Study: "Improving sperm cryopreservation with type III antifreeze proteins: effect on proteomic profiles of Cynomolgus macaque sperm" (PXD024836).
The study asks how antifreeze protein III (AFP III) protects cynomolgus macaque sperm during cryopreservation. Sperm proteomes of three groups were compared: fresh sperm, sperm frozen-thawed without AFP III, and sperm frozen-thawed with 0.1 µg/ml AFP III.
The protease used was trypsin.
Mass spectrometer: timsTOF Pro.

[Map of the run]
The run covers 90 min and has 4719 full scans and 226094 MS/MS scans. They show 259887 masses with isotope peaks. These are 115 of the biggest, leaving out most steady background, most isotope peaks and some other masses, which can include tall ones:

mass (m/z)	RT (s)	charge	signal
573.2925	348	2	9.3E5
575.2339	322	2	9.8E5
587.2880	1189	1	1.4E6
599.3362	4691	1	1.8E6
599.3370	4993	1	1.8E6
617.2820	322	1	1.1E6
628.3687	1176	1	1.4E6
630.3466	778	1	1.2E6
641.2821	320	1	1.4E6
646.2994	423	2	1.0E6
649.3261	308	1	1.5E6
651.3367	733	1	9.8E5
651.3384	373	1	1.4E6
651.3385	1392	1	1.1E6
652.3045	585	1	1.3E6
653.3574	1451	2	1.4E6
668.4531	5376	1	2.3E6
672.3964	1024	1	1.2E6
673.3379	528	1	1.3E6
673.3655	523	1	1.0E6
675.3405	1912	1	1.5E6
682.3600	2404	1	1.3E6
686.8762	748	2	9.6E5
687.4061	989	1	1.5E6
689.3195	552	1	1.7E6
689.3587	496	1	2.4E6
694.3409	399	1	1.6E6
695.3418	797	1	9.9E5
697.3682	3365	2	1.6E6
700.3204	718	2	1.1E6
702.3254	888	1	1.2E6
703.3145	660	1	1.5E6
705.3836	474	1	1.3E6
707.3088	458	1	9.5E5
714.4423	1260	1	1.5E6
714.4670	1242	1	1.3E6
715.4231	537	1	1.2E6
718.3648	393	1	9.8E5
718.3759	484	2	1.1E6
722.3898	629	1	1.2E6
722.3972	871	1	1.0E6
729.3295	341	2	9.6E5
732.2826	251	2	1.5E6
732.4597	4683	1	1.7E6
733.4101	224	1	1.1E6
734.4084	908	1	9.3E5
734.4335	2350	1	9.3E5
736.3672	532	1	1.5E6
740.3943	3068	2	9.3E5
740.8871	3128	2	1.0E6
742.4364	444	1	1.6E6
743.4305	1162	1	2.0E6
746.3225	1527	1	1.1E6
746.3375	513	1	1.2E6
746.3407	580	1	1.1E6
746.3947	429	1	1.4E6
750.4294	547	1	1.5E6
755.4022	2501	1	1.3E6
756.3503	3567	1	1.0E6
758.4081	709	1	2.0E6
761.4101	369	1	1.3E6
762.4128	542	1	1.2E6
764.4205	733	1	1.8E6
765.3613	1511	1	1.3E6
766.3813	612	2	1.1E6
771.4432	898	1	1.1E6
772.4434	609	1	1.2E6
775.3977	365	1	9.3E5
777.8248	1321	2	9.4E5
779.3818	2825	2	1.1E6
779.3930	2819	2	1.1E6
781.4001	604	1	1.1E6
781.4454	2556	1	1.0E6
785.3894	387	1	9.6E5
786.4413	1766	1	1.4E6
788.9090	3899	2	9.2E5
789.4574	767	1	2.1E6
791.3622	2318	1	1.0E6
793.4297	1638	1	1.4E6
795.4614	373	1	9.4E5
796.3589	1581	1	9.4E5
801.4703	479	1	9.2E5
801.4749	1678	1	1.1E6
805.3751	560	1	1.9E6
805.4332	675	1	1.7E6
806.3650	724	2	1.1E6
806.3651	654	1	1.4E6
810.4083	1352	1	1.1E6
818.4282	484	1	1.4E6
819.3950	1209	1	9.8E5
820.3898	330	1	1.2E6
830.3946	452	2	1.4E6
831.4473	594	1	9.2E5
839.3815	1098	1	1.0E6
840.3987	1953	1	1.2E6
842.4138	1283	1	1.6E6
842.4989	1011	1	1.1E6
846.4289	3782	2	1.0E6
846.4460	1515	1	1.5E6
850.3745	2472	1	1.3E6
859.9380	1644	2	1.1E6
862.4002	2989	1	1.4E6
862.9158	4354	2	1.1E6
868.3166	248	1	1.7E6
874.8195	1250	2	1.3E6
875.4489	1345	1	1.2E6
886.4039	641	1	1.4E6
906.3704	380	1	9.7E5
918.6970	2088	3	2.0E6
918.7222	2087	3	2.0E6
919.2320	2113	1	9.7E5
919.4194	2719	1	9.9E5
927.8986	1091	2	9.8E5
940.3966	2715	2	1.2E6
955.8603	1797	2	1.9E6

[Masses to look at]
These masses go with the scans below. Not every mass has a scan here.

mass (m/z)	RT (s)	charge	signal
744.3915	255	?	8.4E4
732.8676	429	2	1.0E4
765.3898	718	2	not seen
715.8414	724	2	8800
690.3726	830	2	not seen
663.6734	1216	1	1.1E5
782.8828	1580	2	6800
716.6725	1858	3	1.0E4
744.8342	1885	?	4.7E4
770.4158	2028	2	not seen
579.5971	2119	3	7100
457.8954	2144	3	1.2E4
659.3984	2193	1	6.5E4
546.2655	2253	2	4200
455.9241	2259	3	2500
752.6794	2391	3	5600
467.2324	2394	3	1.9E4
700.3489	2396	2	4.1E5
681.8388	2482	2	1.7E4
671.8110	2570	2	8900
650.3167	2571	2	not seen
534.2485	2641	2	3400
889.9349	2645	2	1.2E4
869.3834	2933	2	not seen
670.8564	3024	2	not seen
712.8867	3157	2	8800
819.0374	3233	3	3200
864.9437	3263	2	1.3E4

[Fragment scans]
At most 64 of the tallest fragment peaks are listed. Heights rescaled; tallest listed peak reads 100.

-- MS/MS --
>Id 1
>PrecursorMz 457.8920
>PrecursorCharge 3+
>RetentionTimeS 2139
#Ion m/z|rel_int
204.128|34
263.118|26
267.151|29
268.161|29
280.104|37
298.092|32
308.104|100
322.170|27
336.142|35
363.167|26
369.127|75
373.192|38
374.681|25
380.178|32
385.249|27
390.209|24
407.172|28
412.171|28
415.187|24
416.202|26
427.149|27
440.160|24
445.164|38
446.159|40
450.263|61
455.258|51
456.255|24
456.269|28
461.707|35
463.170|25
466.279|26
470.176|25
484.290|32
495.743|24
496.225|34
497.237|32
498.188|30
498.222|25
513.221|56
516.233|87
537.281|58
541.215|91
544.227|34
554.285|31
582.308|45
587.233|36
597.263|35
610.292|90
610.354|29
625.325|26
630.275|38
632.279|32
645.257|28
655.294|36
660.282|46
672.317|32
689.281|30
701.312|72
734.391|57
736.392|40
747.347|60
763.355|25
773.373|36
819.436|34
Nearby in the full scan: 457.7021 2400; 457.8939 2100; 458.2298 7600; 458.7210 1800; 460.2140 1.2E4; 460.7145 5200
Assignment: not identified

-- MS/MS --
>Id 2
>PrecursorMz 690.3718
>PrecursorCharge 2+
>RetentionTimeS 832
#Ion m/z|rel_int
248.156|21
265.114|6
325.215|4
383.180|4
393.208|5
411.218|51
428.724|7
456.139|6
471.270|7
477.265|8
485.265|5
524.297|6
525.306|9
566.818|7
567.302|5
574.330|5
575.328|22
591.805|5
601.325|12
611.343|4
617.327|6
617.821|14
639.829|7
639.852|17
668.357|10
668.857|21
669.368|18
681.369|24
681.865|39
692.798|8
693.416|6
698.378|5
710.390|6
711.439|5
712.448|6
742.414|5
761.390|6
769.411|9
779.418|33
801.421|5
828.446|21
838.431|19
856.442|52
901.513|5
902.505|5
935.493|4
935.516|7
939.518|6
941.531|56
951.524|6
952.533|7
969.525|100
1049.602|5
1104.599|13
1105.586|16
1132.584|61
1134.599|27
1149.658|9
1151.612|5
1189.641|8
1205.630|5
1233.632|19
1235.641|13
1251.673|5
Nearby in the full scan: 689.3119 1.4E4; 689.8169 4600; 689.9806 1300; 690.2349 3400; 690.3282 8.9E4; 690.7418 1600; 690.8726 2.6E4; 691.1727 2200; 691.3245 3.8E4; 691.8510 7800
Assignment: TETIRPASIYTK (prob. 99%)
Labelled peaks: 248.156 (y2), 265.114 (internal YT), 393.208 (y3-H2O), 411.218 (y3), 428.724 (b8++), 485.265 (b9++), 524.297 (y4), 566.818 (y10-NH3++), 575.328 (y10++), 601.325 (b5), 617.327 (b11++), 639.852 (y11++), 681.369 (precursor-H2O++), 681.865 (precursor-NH3++), 698.378 (b6), 769.411 (b7), 779.418 (y7), 828.446 (a8), 838.431 (b8-H2O), 856.442 (b8), 935.516 (y8), 941.531 (a9), 951.524 (b9-H2O), 952.533 (b9-H2O iso1), 969.525 (b9), 1132.584 (b10), 1149.658 (y10), 1205.630 (a11), 1233.632 (b11)

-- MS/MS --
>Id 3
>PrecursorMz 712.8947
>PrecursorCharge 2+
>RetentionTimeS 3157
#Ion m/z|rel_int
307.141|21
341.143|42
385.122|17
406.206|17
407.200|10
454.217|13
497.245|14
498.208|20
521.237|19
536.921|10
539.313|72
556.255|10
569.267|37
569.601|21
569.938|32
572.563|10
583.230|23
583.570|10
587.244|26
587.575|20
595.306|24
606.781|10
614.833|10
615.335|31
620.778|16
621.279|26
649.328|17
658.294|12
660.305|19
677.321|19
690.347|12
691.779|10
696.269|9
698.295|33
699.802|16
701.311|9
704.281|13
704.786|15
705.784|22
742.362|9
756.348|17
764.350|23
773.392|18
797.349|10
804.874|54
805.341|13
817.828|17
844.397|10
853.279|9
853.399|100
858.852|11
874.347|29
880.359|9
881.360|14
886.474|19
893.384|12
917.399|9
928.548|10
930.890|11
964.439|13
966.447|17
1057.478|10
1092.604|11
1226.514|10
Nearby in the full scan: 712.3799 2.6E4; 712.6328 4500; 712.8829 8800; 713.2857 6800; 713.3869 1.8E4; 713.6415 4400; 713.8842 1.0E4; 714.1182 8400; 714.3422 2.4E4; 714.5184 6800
Assignment: PVHYYLIPPPTK (prob. 70%)
Labelled peaks: 497.245 (b4), 539.313 (y5), 614.833 (y10++), 660.305 (b5), 773.392 (b6), 886.474 (b7), 928.548 (y8)

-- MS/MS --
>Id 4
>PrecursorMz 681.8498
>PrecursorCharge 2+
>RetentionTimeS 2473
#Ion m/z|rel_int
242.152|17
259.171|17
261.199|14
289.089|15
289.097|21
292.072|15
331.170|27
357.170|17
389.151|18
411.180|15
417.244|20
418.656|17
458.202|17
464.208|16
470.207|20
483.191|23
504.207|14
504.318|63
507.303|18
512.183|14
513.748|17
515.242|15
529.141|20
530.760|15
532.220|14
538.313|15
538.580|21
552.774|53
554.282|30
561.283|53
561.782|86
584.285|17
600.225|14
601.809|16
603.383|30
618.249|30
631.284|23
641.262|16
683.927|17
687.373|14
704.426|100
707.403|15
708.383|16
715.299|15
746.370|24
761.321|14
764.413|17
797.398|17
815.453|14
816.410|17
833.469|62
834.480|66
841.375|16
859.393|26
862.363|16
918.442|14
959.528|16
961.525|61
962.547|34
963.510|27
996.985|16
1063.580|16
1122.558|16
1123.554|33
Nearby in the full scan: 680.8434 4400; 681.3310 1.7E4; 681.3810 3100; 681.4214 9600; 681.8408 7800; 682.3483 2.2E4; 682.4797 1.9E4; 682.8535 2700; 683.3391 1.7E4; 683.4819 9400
Assignment: GALC(cam)QETVLMIK (prob. 99%)
Labelled peaks: 242.152 (b3), 417.244 (y7++), 504.318 (y4), 552.774 (y9-NH3++), 561.283 (y9++), 603.383 (y5), 641.262 (b6-H2O), 704.426 (y6), 815.453 (y7-H2O), 833.469 (y7), 841.375 (b8-H2O), 859.393 (b8), 961.525 (y8)

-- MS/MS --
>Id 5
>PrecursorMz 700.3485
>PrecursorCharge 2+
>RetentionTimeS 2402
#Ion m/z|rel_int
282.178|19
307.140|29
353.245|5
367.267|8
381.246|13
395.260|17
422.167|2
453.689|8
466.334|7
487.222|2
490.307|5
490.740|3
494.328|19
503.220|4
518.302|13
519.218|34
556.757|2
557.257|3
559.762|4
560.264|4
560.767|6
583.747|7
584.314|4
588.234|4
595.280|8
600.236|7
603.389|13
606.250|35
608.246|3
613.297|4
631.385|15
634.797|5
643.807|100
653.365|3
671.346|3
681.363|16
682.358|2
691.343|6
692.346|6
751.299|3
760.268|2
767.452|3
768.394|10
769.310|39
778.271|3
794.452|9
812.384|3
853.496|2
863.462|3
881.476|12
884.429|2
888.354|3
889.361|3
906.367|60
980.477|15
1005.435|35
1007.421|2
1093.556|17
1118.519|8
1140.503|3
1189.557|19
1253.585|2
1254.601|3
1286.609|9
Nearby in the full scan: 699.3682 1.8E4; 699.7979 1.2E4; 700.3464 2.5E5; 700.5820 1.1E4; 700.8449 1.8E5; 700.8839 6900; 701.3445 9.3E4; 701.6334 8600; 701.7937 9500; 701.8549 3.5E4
Assignment: IPAIVHYSPDC(cam)K (prob. 99%)
Labelled peaks: 282.178 (b3), 307.140 (y2), 367.267 (a4), 381.246 (internal PAIV), 395.260 (b4), 422.167 (y3), 453.689 (y7++), 466.334 (a5), 487.222 (internal VHYS), 494.328 (b5), 503.220 (y8++), 518.302 (internal PAIVH), 519.218 (y4), 559.762 (y9++), 560.264 (y9++ iso1), 588.234 (y5-H2O), 595.280 (y10++), 603.389 (a6), 606.250 (y5), 631.385 (b6), 634.797 (y11-H2O++), 643.807 (y11++), 681.363 (internal PAIVHY), 691.343 (precursor-H2O++), 751.299 (y6-H2O), 769.310 (y6), 794.452 (b7), 863.462 (b8-H2O), 881.476 (b8), 888.354 (y7-H2O), 906.367 (y7), 1005.435 (y8), 1093.556 (b10), 1118.519 (y9), 1189.557 (y10), 1253.585 (b11), 1286.609 (y11)

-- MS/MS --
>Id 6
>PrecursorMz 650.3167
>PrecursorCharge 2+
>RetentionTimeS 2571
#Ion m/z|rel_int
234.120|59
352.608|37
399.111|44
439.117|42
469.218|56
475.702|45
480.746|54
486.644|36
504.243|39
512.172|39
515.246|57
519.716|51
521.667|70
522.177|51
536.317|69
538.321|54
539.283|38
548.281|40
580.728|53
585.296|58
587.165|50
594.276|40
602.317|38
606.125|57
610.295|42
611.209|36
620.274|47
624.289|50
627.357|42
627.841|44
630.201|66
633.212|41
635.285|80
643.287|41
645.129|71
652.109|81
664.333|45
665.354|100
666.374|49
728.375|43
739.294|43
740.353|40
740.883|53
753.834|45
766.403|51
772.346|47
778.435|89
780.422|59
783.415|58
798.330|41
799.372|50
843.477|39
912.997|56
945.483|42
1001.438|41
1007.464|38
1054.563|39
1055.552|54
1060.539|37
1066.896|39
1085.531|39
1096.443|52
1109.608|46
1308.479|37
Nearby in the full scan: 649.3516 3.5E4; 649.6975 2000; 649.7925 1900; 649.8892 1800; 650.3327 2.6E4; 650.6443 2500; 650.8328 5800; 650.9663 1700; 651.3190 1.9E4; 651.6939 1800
Assignment: MNEFLENFKK (prob. 90%)
Labelled peaks: 536.317 (y4), 635.285 (b5), 665.354 (y5), 778.435 (y6), 1054.563 (y8)

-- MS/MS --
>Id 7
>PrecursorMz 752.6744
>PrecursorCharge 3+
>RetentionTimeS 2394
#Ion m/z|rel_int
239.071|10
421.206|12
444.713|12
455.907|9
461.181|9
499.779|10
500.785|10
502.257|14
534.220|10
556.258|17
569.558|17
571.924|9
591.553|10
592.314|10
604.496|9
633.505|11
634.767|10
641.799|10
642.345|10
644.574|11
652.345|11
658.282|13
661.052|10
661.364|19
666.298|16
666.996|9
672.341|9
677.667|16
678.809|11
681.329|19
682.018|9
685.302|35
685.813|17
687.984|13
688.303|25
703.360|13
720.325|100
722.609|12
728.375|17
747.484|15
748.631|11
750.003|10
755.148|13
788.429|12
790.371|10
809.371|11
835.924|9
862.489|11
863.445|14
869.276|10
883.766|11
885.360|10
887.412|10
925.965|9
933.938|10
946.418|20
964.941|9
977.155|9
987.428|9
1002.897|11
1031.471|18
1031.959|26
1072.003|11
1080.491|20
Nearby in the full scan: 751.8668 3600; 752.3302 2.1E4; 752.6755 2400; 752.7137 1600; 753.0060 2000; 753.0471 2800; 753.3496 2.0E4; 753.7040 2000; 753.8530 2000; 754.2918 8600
Assignment: unassigned

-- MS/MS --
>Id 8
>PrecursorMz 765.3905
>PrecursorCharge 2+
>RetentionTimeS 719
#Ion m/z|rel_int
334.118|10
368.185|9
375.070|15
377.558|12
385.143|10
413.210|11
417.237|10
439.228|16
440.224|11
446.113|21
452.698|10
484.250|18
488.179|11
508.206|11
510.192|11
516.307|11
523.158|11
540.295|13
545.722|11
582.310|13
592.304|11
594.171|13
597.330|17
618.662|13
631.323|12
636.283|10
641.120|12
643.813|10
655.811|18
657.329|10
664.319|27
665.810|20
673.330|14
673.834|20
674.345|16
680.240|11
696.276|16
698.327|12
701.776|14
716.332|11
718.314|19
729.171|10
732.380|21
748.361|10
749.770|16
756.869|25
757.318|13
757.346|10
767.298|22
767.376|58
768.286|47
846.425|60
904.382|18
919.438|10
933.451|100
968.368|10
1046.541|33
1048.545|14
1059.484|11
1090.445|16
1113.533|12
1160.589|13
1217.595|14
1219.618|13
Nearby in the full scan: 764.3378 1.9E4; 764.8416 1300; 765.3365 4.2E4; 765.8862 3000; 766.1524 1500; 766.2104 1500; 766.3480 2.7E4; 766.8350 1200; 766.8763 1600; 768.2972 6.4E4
Assignment: IAQGNLSNTDVQAAK (prob. 99%)
Labelled peaks: 413.210 (internal QGNL), 417.237 (y4), 484.250 (b5), 516.307 (y5), 597.330 (b6), 631.323 (y6), 664.319 (y13-H2O++), 673.330 (y13++), 673.834 (y13++ iso1), 732.380 (y7), 756.869 (precursor-NH3++), 846.425 (y8), 933.451 (y9), 1046.541 (y10), 1113.533 (b11), 1160.589 (y11), 1217.595 (y12)

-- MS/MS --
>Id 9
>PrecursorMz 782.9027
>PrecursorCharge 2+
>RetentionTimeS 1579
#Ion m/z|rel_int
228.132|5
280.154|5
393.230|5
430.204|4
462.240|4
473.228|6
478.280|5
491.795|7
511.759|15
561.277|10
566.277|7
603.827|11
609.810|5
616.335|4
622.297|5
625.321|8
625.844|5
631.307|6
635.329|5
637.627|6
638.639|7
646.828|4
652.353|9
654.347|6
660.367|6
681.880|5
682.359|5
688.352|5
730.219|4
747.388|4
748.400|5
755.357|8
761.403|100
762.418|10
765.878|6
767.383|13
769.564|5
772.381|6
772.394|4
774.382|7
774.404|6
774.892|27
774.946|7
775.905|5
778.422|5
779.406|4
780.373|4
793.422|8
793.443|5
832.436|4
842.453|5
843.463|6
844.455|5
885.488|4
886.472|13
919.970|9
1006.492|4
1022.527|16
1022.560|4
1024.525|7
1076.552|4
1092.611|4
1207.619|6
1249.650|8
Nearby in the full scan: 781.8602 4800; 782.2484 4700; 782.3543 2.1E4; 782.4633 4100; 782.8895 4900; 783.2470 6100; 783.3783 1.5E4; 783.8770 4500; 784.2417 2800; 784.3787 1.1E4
Assignment: AMINLHIQK(carb)DNPK (prob. 85%)
Labelled peaks: 430.204 (b4), 473.228 (y4), 616.335 (y10-H2O++), 625.321 (y10++), 681.880 (y11++), 747.388 (y12++), 755.357 (y6-NH3), 772.394 (y6), 774.404 (precursor-NH3++), 793.443 (b7), 885.488 (y7), 1022.527 (y8), 1092.611 (b9), 1207.619 (b10), 1249.650 (y10)

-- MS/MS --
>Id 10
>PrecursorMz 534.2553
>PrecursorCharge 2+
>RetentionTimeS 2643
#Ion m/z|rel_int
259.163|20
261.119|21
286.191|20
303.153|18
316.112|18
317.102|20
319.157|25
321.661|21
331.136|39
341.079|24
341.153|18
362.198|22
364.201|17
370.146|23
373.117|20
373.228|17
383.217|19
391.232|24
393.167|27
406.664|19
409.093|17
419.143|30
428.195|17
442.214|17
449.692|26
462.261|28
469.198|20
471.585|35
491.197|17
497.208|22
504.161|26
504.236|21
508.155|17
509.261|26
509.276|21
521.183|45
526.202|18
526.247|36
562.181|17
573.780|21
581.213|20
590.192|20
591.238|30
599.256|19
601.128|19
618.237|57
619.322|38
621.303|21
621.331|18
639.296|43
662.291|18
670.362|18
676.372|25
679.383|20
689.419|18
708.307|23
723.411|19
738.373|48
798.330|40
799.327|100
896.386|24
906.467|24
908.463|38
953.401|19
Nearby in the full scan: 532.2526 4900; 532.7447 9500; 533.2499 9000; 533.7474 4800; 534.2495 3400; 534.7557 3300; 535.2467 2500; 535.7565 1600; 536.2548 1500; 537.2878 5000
Assignment: no confident match

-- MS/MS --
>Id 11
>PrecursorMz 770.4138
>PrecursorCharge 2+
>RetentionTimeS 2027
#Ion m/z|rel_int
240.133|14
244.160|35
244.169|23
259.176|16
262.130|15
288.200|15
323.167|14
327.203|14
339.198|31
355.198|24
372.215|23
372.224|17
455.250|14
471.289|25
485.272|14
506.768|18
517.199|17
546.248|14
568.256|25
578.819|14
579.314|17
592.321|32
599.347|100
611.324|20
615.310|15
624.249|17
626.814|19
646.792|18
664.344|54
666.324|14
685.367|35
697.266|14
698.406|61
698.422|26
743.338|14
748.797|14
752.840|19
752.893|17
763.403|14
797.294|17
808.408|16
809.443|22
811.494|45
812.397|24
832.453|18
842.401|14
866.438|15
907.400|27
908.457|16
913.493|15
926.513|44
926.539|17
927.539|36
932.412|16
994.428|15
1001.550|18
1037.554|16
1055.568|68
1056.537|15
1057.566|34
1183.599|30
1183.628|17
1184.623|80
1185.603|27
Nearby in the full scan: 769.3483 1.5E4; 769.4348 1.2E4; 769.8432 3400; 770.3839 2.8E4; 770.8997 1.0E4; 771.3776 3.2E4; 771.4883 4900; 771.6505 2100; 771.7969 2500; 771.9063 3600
Assignment: AVSVQDELVQVQPK (prob. 50%) / AVSVQEDLVQVQPK (prob. 35%)
Different peptides fit this precursor.
Labelled peaks (top candidate): 240.133 (b3-H2O), 244.169 (y2), 327.203 (internal VQV), 339.198 (b4-H2O), 355.198 (y3-NH3), 372.224 (y3), 471.289 (y4), 485.272 (b5), 592.321 (y10++), 599.347 (y5), 685.367 (y12++), 698.422 (y6), 811.494 (y7), 1037.554 (y9-H2O), 1055.568 (y9), 1183.628 (y10)

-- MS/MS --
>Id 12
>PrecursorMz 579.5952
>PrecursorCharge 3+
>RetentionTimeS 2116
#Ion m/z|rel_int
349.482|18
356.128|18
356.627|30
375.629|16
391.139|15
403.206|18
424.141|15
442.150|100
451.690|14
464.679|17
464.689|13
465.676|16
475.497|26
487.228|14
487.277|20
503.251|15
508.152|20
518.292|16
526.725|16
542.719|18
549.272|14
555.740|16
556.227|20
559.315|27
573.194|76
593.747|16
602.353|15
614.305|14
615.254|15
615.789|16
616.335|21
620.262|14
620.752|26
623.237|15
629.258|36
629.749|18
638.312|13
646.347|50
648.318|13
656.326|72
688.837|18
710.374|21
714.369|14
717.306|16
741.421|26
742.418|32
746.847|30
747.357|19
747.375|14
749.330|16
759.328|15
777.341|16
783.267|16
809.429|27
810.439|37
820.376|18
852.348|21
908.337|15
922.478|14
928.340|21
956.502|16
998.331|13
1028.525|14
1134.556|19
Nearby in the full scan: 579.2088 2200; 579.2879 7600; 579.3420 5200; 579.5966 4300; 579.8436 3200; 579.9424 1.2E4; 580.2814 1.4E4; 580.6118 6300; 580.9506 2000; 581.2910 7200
Assignment: no peptide assigned

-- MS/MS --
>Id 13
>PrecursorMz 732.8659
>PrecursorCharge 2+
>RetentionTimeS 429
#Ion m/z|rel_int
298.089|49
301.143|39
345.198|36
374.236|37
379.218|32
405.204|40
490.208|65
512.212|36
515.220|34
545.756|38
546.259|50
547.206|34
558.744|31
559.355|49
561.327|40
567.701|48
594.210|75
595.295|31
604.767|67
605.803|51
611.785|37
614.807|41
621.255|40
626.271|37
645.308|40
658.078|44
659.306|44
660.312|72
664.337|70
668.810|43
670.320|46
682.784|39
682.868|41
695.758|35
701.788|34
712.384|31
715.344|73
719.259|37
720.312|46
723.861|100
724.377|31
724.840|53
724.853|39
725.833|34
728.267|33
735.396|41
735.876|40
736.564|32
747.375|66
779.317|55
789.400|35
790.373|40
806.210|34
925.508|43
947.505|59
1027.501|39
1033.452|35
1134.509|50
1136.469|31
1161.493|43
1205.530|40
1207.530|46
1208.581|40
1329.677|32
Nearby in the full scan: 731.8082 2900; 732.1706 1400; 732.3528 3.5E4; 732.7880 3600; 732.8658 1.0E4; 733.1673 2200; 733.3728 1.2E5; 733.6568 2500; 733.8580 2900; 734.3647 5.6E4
Assignment: KQTC(cam)TVADETAIK (prob. 99%)
Labelled peaks: 545.756 (y10-NH3++), 546.259 (y10-NH3++ iso1), 558.744 (b10-H2O++), 561.327 (y5), 660.312 (y12-NH3++), 723.861 (precursor-H2O++), 747.375 (y7), 789.400 (b7), 947.505 (y9), 1033.452 (b9), 1134.509 (b10), 1205.530 (b11), 1208.581 (y11)

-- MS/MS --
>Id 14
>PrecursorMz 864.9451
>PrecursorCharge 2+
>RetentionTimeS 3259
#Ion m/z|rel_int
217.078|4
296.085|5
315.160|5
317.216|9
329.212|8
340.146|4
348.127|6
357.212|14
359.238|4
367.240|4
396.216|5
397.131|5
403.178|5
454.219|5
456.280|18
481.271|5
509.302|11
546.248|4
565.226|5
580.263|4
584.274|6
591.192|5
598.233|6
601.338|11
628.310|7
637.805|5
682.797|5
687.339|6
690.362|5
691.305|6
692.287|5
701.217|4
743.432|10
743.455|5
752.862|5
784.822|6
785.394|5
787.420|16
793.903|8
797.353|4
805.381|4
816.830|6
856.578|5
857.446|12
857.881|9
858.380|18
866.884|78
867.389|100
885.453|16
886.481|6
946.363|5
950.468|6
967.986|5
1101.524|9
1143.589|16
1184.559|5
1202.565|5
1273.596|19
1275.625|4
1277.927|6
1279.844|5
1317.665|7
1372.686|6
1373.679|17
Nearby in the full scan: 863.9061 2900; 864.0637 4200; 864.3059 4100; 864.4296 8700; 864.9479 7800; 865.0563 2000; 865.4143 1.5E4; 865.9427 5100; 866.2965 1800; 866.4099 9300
Assignment: AATIVATSEGSLWGLD(-h2o)R (prob. 30%)
Labelled peaks: 357.212 (b4), 456.280 (b5), 509.302 (b6-H2O), 628.310 (y5), 785.394 (y15-NH3++), 793.903 (y15++), 885.453 (y8), 1101.524 (y10), 1184.559 (y11-H2O), 1202.565 (y11), 1273.596 (y12), 1372.686 (y13)

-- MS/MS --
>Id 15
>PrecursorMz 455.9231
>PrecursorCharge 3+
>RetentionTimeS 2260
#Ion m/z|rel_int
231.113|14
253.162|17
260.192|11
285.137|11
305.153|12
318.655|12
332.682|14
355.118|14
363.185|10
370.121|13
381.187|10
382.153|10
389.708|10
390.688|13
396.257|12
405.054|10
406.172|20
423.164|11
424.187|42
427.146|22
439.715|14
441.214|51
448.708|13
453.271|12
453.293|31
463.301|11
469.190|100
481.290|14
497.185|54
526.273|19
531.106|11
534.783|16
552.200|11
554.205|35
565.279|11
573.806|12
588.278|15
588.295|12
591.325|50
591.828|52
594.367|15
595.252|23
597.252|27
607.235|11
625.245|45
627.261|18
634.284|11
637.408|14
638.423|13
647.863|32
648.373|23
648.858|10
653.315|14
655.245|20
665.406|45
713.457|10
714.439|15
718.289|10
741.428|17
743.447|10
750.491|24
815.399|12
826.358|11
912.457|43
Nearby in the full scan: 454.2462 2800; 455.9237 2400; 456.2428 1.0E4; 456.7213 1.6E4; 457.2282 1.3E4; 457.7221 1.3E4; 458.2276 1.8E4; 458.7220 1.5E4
Assignment: ALLRPNLFHER (prob. 99%)
Labelled peaks: 424.187 (y3-NH3), 441.214 (y3), 526.273 (y8-NH3++), 534.783 (y8++), 588.295 (y4), 591.325 (y9++), 591.828 (y9++ iso1), 637.408 (a6), 647.863 (y10++), 648.373 (b6-NH3), 665.406 (b6), 815.399 (y6), 912.457 (y7)

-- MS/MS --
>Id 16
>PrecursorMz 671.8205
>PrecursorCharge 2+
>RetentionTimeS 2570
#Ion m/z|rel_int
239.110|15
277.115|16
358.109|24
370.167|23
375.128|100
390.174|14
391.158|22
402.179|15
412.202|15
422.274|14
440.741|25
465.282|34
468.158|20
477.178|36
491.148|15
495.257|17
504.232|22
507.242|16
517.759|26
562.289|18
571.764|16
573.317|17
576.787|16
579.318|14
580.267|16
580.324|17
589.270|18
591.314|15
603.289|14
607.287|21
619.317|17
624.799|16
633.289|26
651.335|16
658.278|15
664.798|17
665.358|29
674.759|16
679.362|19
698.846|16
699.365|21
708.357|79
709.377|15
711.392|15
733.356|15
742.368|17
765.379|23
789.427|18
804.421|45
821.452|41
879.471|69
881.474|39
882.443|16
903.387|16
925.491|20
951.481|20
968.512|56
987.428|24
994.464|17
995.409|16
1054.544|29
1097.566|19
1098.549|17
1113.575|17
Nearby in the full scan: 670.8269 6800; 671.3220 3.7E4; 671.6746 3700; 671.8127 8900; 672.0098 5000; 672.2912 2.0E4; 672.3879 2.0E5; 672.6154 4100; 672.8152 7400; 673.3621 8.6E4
Against scan 6, this peptide measures about 43.01 Da heavier. Moved by the same mass: that scan's y4 to 579.318, y5 to 708.357, y6 to 821.452, y8 to 1097.566.
Assignment: MNEFLENFK(carb)K (prob. 75%) / MNEFLENFKK(carb) (prob. 15%)
The doubt is over which residue is modified.
Labelled peaks (top candidate): 358.109 (b3-NH3), 375.128 (b3), 391.158 (internal NEF), 465.282 (y3), 562.289 (y4-NH3), 579.318 (y4), 708.357 (y5), 804.421 (y6-NH3), 821.452 (y6), 951.481 (y7-NH3), 968.512 (y7), 1097.566 (y8)

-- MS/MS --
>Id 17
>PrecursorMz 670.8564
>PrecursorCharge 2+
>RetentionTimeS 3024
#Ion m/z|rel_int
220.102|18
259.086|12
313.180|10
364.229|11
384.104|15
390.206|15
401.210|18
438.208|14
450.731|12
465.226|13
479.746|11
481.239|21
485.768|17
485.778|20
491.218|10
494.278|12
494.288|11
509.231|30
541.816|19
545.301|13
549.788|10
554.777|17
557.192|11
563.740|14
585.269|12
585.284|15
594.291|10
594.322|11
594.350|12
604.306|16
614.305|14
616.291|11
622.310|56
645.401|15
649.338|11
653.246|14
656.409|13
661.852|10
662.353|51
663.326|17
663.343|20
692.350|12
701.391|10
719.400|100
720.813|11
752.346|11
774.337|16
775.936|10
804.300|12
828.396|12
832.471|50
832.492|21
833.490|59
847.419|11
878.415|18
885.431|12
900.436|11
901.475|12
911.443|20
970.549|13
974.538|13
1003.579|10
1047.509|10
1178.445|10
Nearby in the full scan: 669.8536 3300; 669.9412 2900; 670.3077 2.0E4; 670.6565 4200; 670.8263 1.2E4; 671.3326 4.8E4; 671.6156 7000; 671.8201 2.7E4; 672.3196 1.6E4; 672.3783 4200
Assignment: EEIHLPQFSLK (prob. 70%)
Labelled peaks: 259.086 (b2), 364.229 (internal IHL), 491.218 (b4-H2O), 494.288 (y4), 509.231 (b4), 541.816 (y9++), 604.306 (b5-H2O), 622.310 (b5), 661.852 (precursor-H2O++), 662.353 (precursor-NH3++), 701.391 (y6-H2O), 719.400 (y6), 832.492 (y7), 847.419 (b7)

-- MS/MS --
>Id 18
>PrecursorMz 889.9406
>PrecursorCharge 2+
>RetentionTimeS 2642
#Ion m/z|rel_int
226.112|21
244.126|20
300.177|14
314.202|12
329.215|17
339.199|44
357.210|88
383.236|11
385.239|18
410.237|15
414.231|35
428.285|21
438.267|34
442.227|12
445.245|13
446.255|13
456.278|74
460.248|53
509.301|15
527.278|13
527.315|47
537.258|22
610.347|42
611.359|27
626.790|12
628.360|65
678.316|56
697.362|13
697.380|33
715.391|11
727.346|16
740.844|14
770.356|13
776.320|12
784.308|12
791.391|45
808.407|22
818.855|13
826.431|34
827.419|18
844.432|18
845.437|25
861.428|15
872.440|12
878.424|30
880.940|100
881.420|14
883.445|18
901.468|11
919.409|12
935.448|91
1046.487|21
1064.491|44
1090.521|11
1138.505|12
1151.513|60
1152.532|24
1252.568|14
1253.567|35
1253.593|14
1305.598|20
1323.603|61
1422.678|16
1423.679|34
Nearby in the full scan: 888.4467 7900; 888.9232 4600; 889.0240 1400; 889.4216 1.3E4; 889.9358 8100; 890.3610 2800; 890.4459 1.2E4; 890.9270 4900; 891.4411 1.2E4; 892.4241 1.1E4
Assignment: AATIVATSEGSLW(diox)GLDR (prob. 90%)
Labelled peaks: 244.126 (b3), 314.202 (internal TIV), 329.215 (a4), 339.199 (b4-H2O), 357.210 (b4), 385.239 (internal ATIV), 428.285 (a5), 438.267 (b5-H2O), 456.278 (b5), 460.248 (y4), 509.301 (b6-H2O), 527.315 (b6), 610.347 (b7-H2O), 626.790 (y11++), 628.360 (b7), 678.316 (y5), 697.380 (b8-H2O), 715.391 (b8), 791.391 (y6), 826.431 (b9-H2O), 844.432 (b9), 878.424 (y7), 880.940 (precursor-H2O++), 881.420 (precursor-NH3++), 883.445 (b10-H2O), 935.448 (y8), 1046.487 (y9-H2O), 1064.491 (y9), 1151.513 (y10), 1252.568 (y11), 1305.598 (y12-H2O), 1323.603 (y12), 1422.678 (y13)

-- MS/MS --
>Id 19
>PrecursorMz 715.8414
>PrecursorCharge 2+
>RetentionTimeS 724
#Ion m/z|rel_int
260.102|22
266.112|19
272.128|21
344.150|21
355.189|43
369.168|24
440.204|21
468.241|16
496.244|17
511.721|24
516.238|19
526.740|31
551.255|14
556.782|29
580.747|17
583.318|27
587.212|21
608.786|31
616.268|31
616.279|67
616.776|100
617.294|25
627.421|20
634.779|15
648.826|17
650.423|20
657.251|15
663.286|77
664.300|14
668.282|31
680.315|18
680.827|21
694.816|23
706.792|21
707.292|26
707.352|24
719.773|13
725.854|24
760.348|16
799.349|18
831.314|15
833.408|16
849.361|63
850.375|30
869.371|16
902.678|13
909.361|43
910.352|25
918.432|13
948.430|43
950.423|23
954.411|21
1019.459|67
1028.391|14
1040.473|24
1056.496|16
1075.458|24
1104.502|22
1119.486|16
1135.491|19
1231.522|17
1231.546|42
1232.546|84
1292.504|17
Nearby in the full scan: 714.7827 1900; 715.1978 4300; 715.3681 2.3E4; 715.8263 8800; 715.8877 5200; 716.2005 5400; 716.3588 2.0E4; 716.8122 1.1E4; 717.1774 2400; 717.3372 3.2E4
Assignment: AKPDAVWTEEER (prob. 90%)
Labelled peaks: 616.279 (y10++), 616.776 (y10++ iso1), 663.286 (y5), 849.361 (y6), 948.430 (y7), 1019.459 (y8), 1231.546 (y10)

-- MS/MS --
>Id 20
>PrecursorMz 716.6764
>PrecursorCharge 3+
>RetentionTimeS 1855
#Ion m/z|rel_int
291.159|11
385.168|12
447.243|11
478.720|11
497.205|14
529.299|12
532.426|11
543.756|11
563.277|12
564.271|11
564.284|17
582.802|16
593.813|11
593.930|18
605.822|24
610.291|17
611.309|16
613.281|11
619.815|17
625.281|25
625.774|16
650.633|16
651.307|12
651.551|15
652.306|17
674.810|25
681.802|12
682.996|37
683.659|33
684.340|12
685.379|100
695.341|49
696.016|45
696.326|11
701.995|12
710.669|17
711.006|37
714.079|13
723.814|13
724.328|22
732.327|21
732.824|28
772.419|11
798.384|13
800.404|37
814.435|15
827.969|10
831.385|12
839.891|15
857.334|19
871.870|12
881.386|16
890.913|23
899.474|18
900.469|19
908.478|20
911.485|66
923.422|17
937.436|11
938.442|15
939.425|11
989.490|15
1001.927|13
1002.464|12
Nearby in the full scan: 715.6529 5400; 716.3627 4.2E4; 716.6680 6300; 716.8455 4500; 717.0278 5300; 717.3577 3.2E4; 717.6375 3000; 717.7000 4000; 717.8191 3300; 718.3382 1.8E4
Assignment: TPGLTHTM(ox)EQHVDPEALQK (prob. 75%)
Labelled peaks: 582.802 (y10++), 625.281 (b11++), 674.810 (b12++), 682.996 (y18+++), 685.379 (y6), 695.341 (precursor-CH4SO+++), 710.669 (precursor-H2O+++), 711.006 (precursor-NH3+++), 723.814 (b13-NH3++), 732.327 (b13++), 732.824 (b13++ iso1), 800.404 (y7), 831.385 (y14-NH3++), 839.891 (y14++), 871.870 (b16-H2O++), 899.474 (y8), 937.436 (b17++), 938.442 (y16-NH3++)

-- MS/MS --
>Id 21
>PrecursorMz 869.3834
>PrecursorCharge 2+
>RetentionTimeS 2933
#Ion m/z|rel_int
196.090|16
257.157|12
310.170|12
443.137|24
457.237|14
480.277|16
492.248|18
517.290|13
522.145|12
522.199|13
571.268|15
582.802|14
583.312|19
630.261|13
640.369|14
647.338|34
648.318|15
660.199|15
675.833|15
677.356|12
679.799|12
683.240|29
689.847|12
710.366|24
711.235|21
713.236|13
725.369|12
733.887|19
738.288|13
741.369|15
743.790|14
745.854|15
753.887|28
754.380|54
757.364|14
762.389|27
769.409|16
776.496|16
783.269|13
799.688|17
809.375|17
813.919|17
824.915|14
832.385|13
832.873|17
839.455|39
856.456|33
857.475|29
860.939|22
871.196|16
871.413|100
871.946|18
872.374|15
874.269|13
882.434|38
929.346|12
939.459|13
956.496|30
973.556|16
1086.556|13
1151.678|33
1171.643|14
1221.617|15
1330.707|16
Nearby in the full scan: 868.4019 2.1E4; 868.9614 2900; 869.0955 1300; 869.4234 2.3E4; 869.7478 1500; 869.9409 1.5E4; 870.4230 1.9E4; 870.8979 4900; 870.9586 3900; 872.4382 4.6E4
Assignment: (pyro)-QSEDMHAFVTEVAYK (prob. 90%)
Labelled peaks: 310.170 (y2), 443.137 (b4), 480.277 (y4), 582.802 (y10++), 648.318 (y11++), 683.240 (a6), 710.366 (y6), 711.235 (b6), 929.346 (b8), 956.496 (y8)

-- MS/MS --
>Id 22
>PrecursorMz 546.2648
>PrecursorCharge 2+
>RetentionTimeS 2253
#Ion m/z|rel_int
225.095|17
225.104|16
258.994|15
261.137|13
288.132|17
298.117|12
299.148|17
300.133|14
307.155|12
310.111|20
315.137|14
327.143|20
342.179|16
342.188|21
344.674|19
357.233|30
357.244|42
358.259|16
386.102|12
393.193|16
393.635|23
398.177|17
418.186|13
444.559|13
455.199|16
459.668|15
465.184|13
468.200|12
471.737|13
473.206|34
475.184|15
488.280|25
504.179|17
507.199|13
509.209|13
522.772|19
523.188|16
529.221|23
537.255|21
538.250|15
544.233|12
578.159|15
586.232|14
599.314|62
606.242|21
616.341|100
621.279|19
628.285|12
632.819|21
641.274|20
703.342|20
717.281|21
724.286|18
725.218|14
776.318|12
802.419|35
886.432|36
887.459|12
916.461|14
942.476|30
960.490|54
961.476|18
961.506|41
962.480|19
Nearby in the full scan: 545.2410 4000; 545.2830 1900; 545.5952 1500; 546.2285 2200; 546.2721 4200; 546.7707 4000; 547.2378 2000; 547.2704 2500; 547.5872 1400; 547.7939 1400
Assignment: MGTWQMPLK (prob. 99%)
Labelled peaks: 342.179 (internal MPL), 357.244 (y3), 393.193 (y6-NH3++), 471.737 (y8-H2O++), 473.206 (internal GTWQ), 488.280 (y4), 537.255 (precursor-H2O++), 586.232 (b5-H2O), 599.314 (y5-NH3), 616.341 (y5), 717.281 (b6-H2O), 802.419 (y6), 886.432 (y7-NH3), 942.476 (y8-H2O), 960.490 (y8)

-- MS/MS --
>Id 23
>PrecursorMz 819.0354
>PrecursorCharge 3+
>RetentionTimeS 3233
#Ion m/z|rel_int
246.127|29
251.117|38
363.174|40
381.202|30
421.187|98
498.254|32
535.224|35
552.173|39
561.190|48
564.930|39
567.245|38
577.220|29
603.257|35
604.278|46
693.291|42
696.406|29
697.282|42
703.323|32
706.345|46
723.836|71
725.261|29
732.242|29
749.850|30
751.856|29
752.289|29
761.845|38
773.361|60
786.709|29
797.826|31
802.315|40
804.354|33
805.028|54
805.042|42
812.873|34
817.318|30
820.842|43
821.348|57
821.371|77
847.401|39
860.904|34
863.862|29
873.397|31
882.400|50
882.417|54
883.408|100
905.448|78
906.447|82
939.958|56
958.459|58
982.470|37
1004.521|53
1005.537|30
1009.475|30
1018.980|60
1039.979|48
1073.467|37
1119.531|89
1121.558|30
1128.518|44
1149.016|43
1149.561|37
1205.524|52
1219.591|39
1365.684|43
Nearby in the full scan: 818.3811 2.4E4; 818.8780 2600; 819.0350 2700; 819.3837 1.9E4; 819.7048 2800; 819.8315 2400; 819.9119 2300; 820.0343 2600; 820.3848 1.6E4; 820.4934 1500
Assignment: SASMDSLAFVK(carb)AMDDSSVTGHQK (prob. 30%) / SASMDSLAFVKAMDDSSVTGHQK(carb) (prob. 5%)
The doubt is over which residue is modified.
Labelled peaks (top candidate): 561.190 (b6-H2O), 723.836 (y13++), 773.361 (y14++), 797.826 (b15-H2O++), 873.397 (y16-H2O++), 882.417 (y16++), 958.459 (y9), 982.470 (y18++), 1009.475 (b10), 1039.979 (y19++), 1073.467 (y10), 1149.016 (y21++)

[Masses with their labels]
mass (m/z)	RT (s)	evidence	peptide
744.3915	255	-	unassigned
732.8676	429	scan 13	KQTC(cam)TVADETAIK
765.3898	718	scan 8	IAQGNLSNTDVQAAK
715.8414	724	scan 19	AKPDAVWTEEER
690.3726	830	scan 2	TETIRPASIYTK
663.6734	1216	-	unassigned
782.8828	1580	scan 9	AMINLHIQK(carb)DNPK
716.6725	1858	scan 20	TPGLTHTM(ox)EQHVDPEALQK (uncertain)
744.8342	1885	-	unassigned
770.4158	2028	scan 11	AVSVQDELVQVQPK (uncertain)
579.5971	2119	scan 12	unassigned
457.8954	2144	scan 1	unassigned
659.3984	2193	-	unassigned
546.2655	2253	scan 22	MGTWQMPLK
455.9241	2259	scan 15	ALLRPNLFHER
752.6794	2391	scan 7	unassigned
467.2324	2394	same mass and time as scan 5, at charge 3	IPAIVHYSPDC(cam)K
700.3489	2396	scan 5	IPAIVHYSPDC(cam)K
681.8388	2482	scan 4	GALC(cam)QETVLMIK
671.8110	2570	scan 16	MNEFLENFK(carb)K (site uncertain)
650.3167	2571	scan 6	MNEFLENFKK
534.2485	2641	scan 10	unassigned
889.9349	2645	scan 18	AATIVATSEGSLW(diox)GLDR
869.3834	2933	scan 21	(pyro)-QSEDMHAFVTEVAYK
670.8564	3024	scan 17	EEIHLPQFSLK (uncertain)
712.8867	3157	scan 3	PVHYYLIPPPTK (uncertain)
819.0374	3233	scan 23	SASMDSLAFVK(carb)AMDDSSVTGHQK (only a guess)
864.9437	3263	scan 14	AATIVATSEGSLWGLD(-h2o)R (only a guess)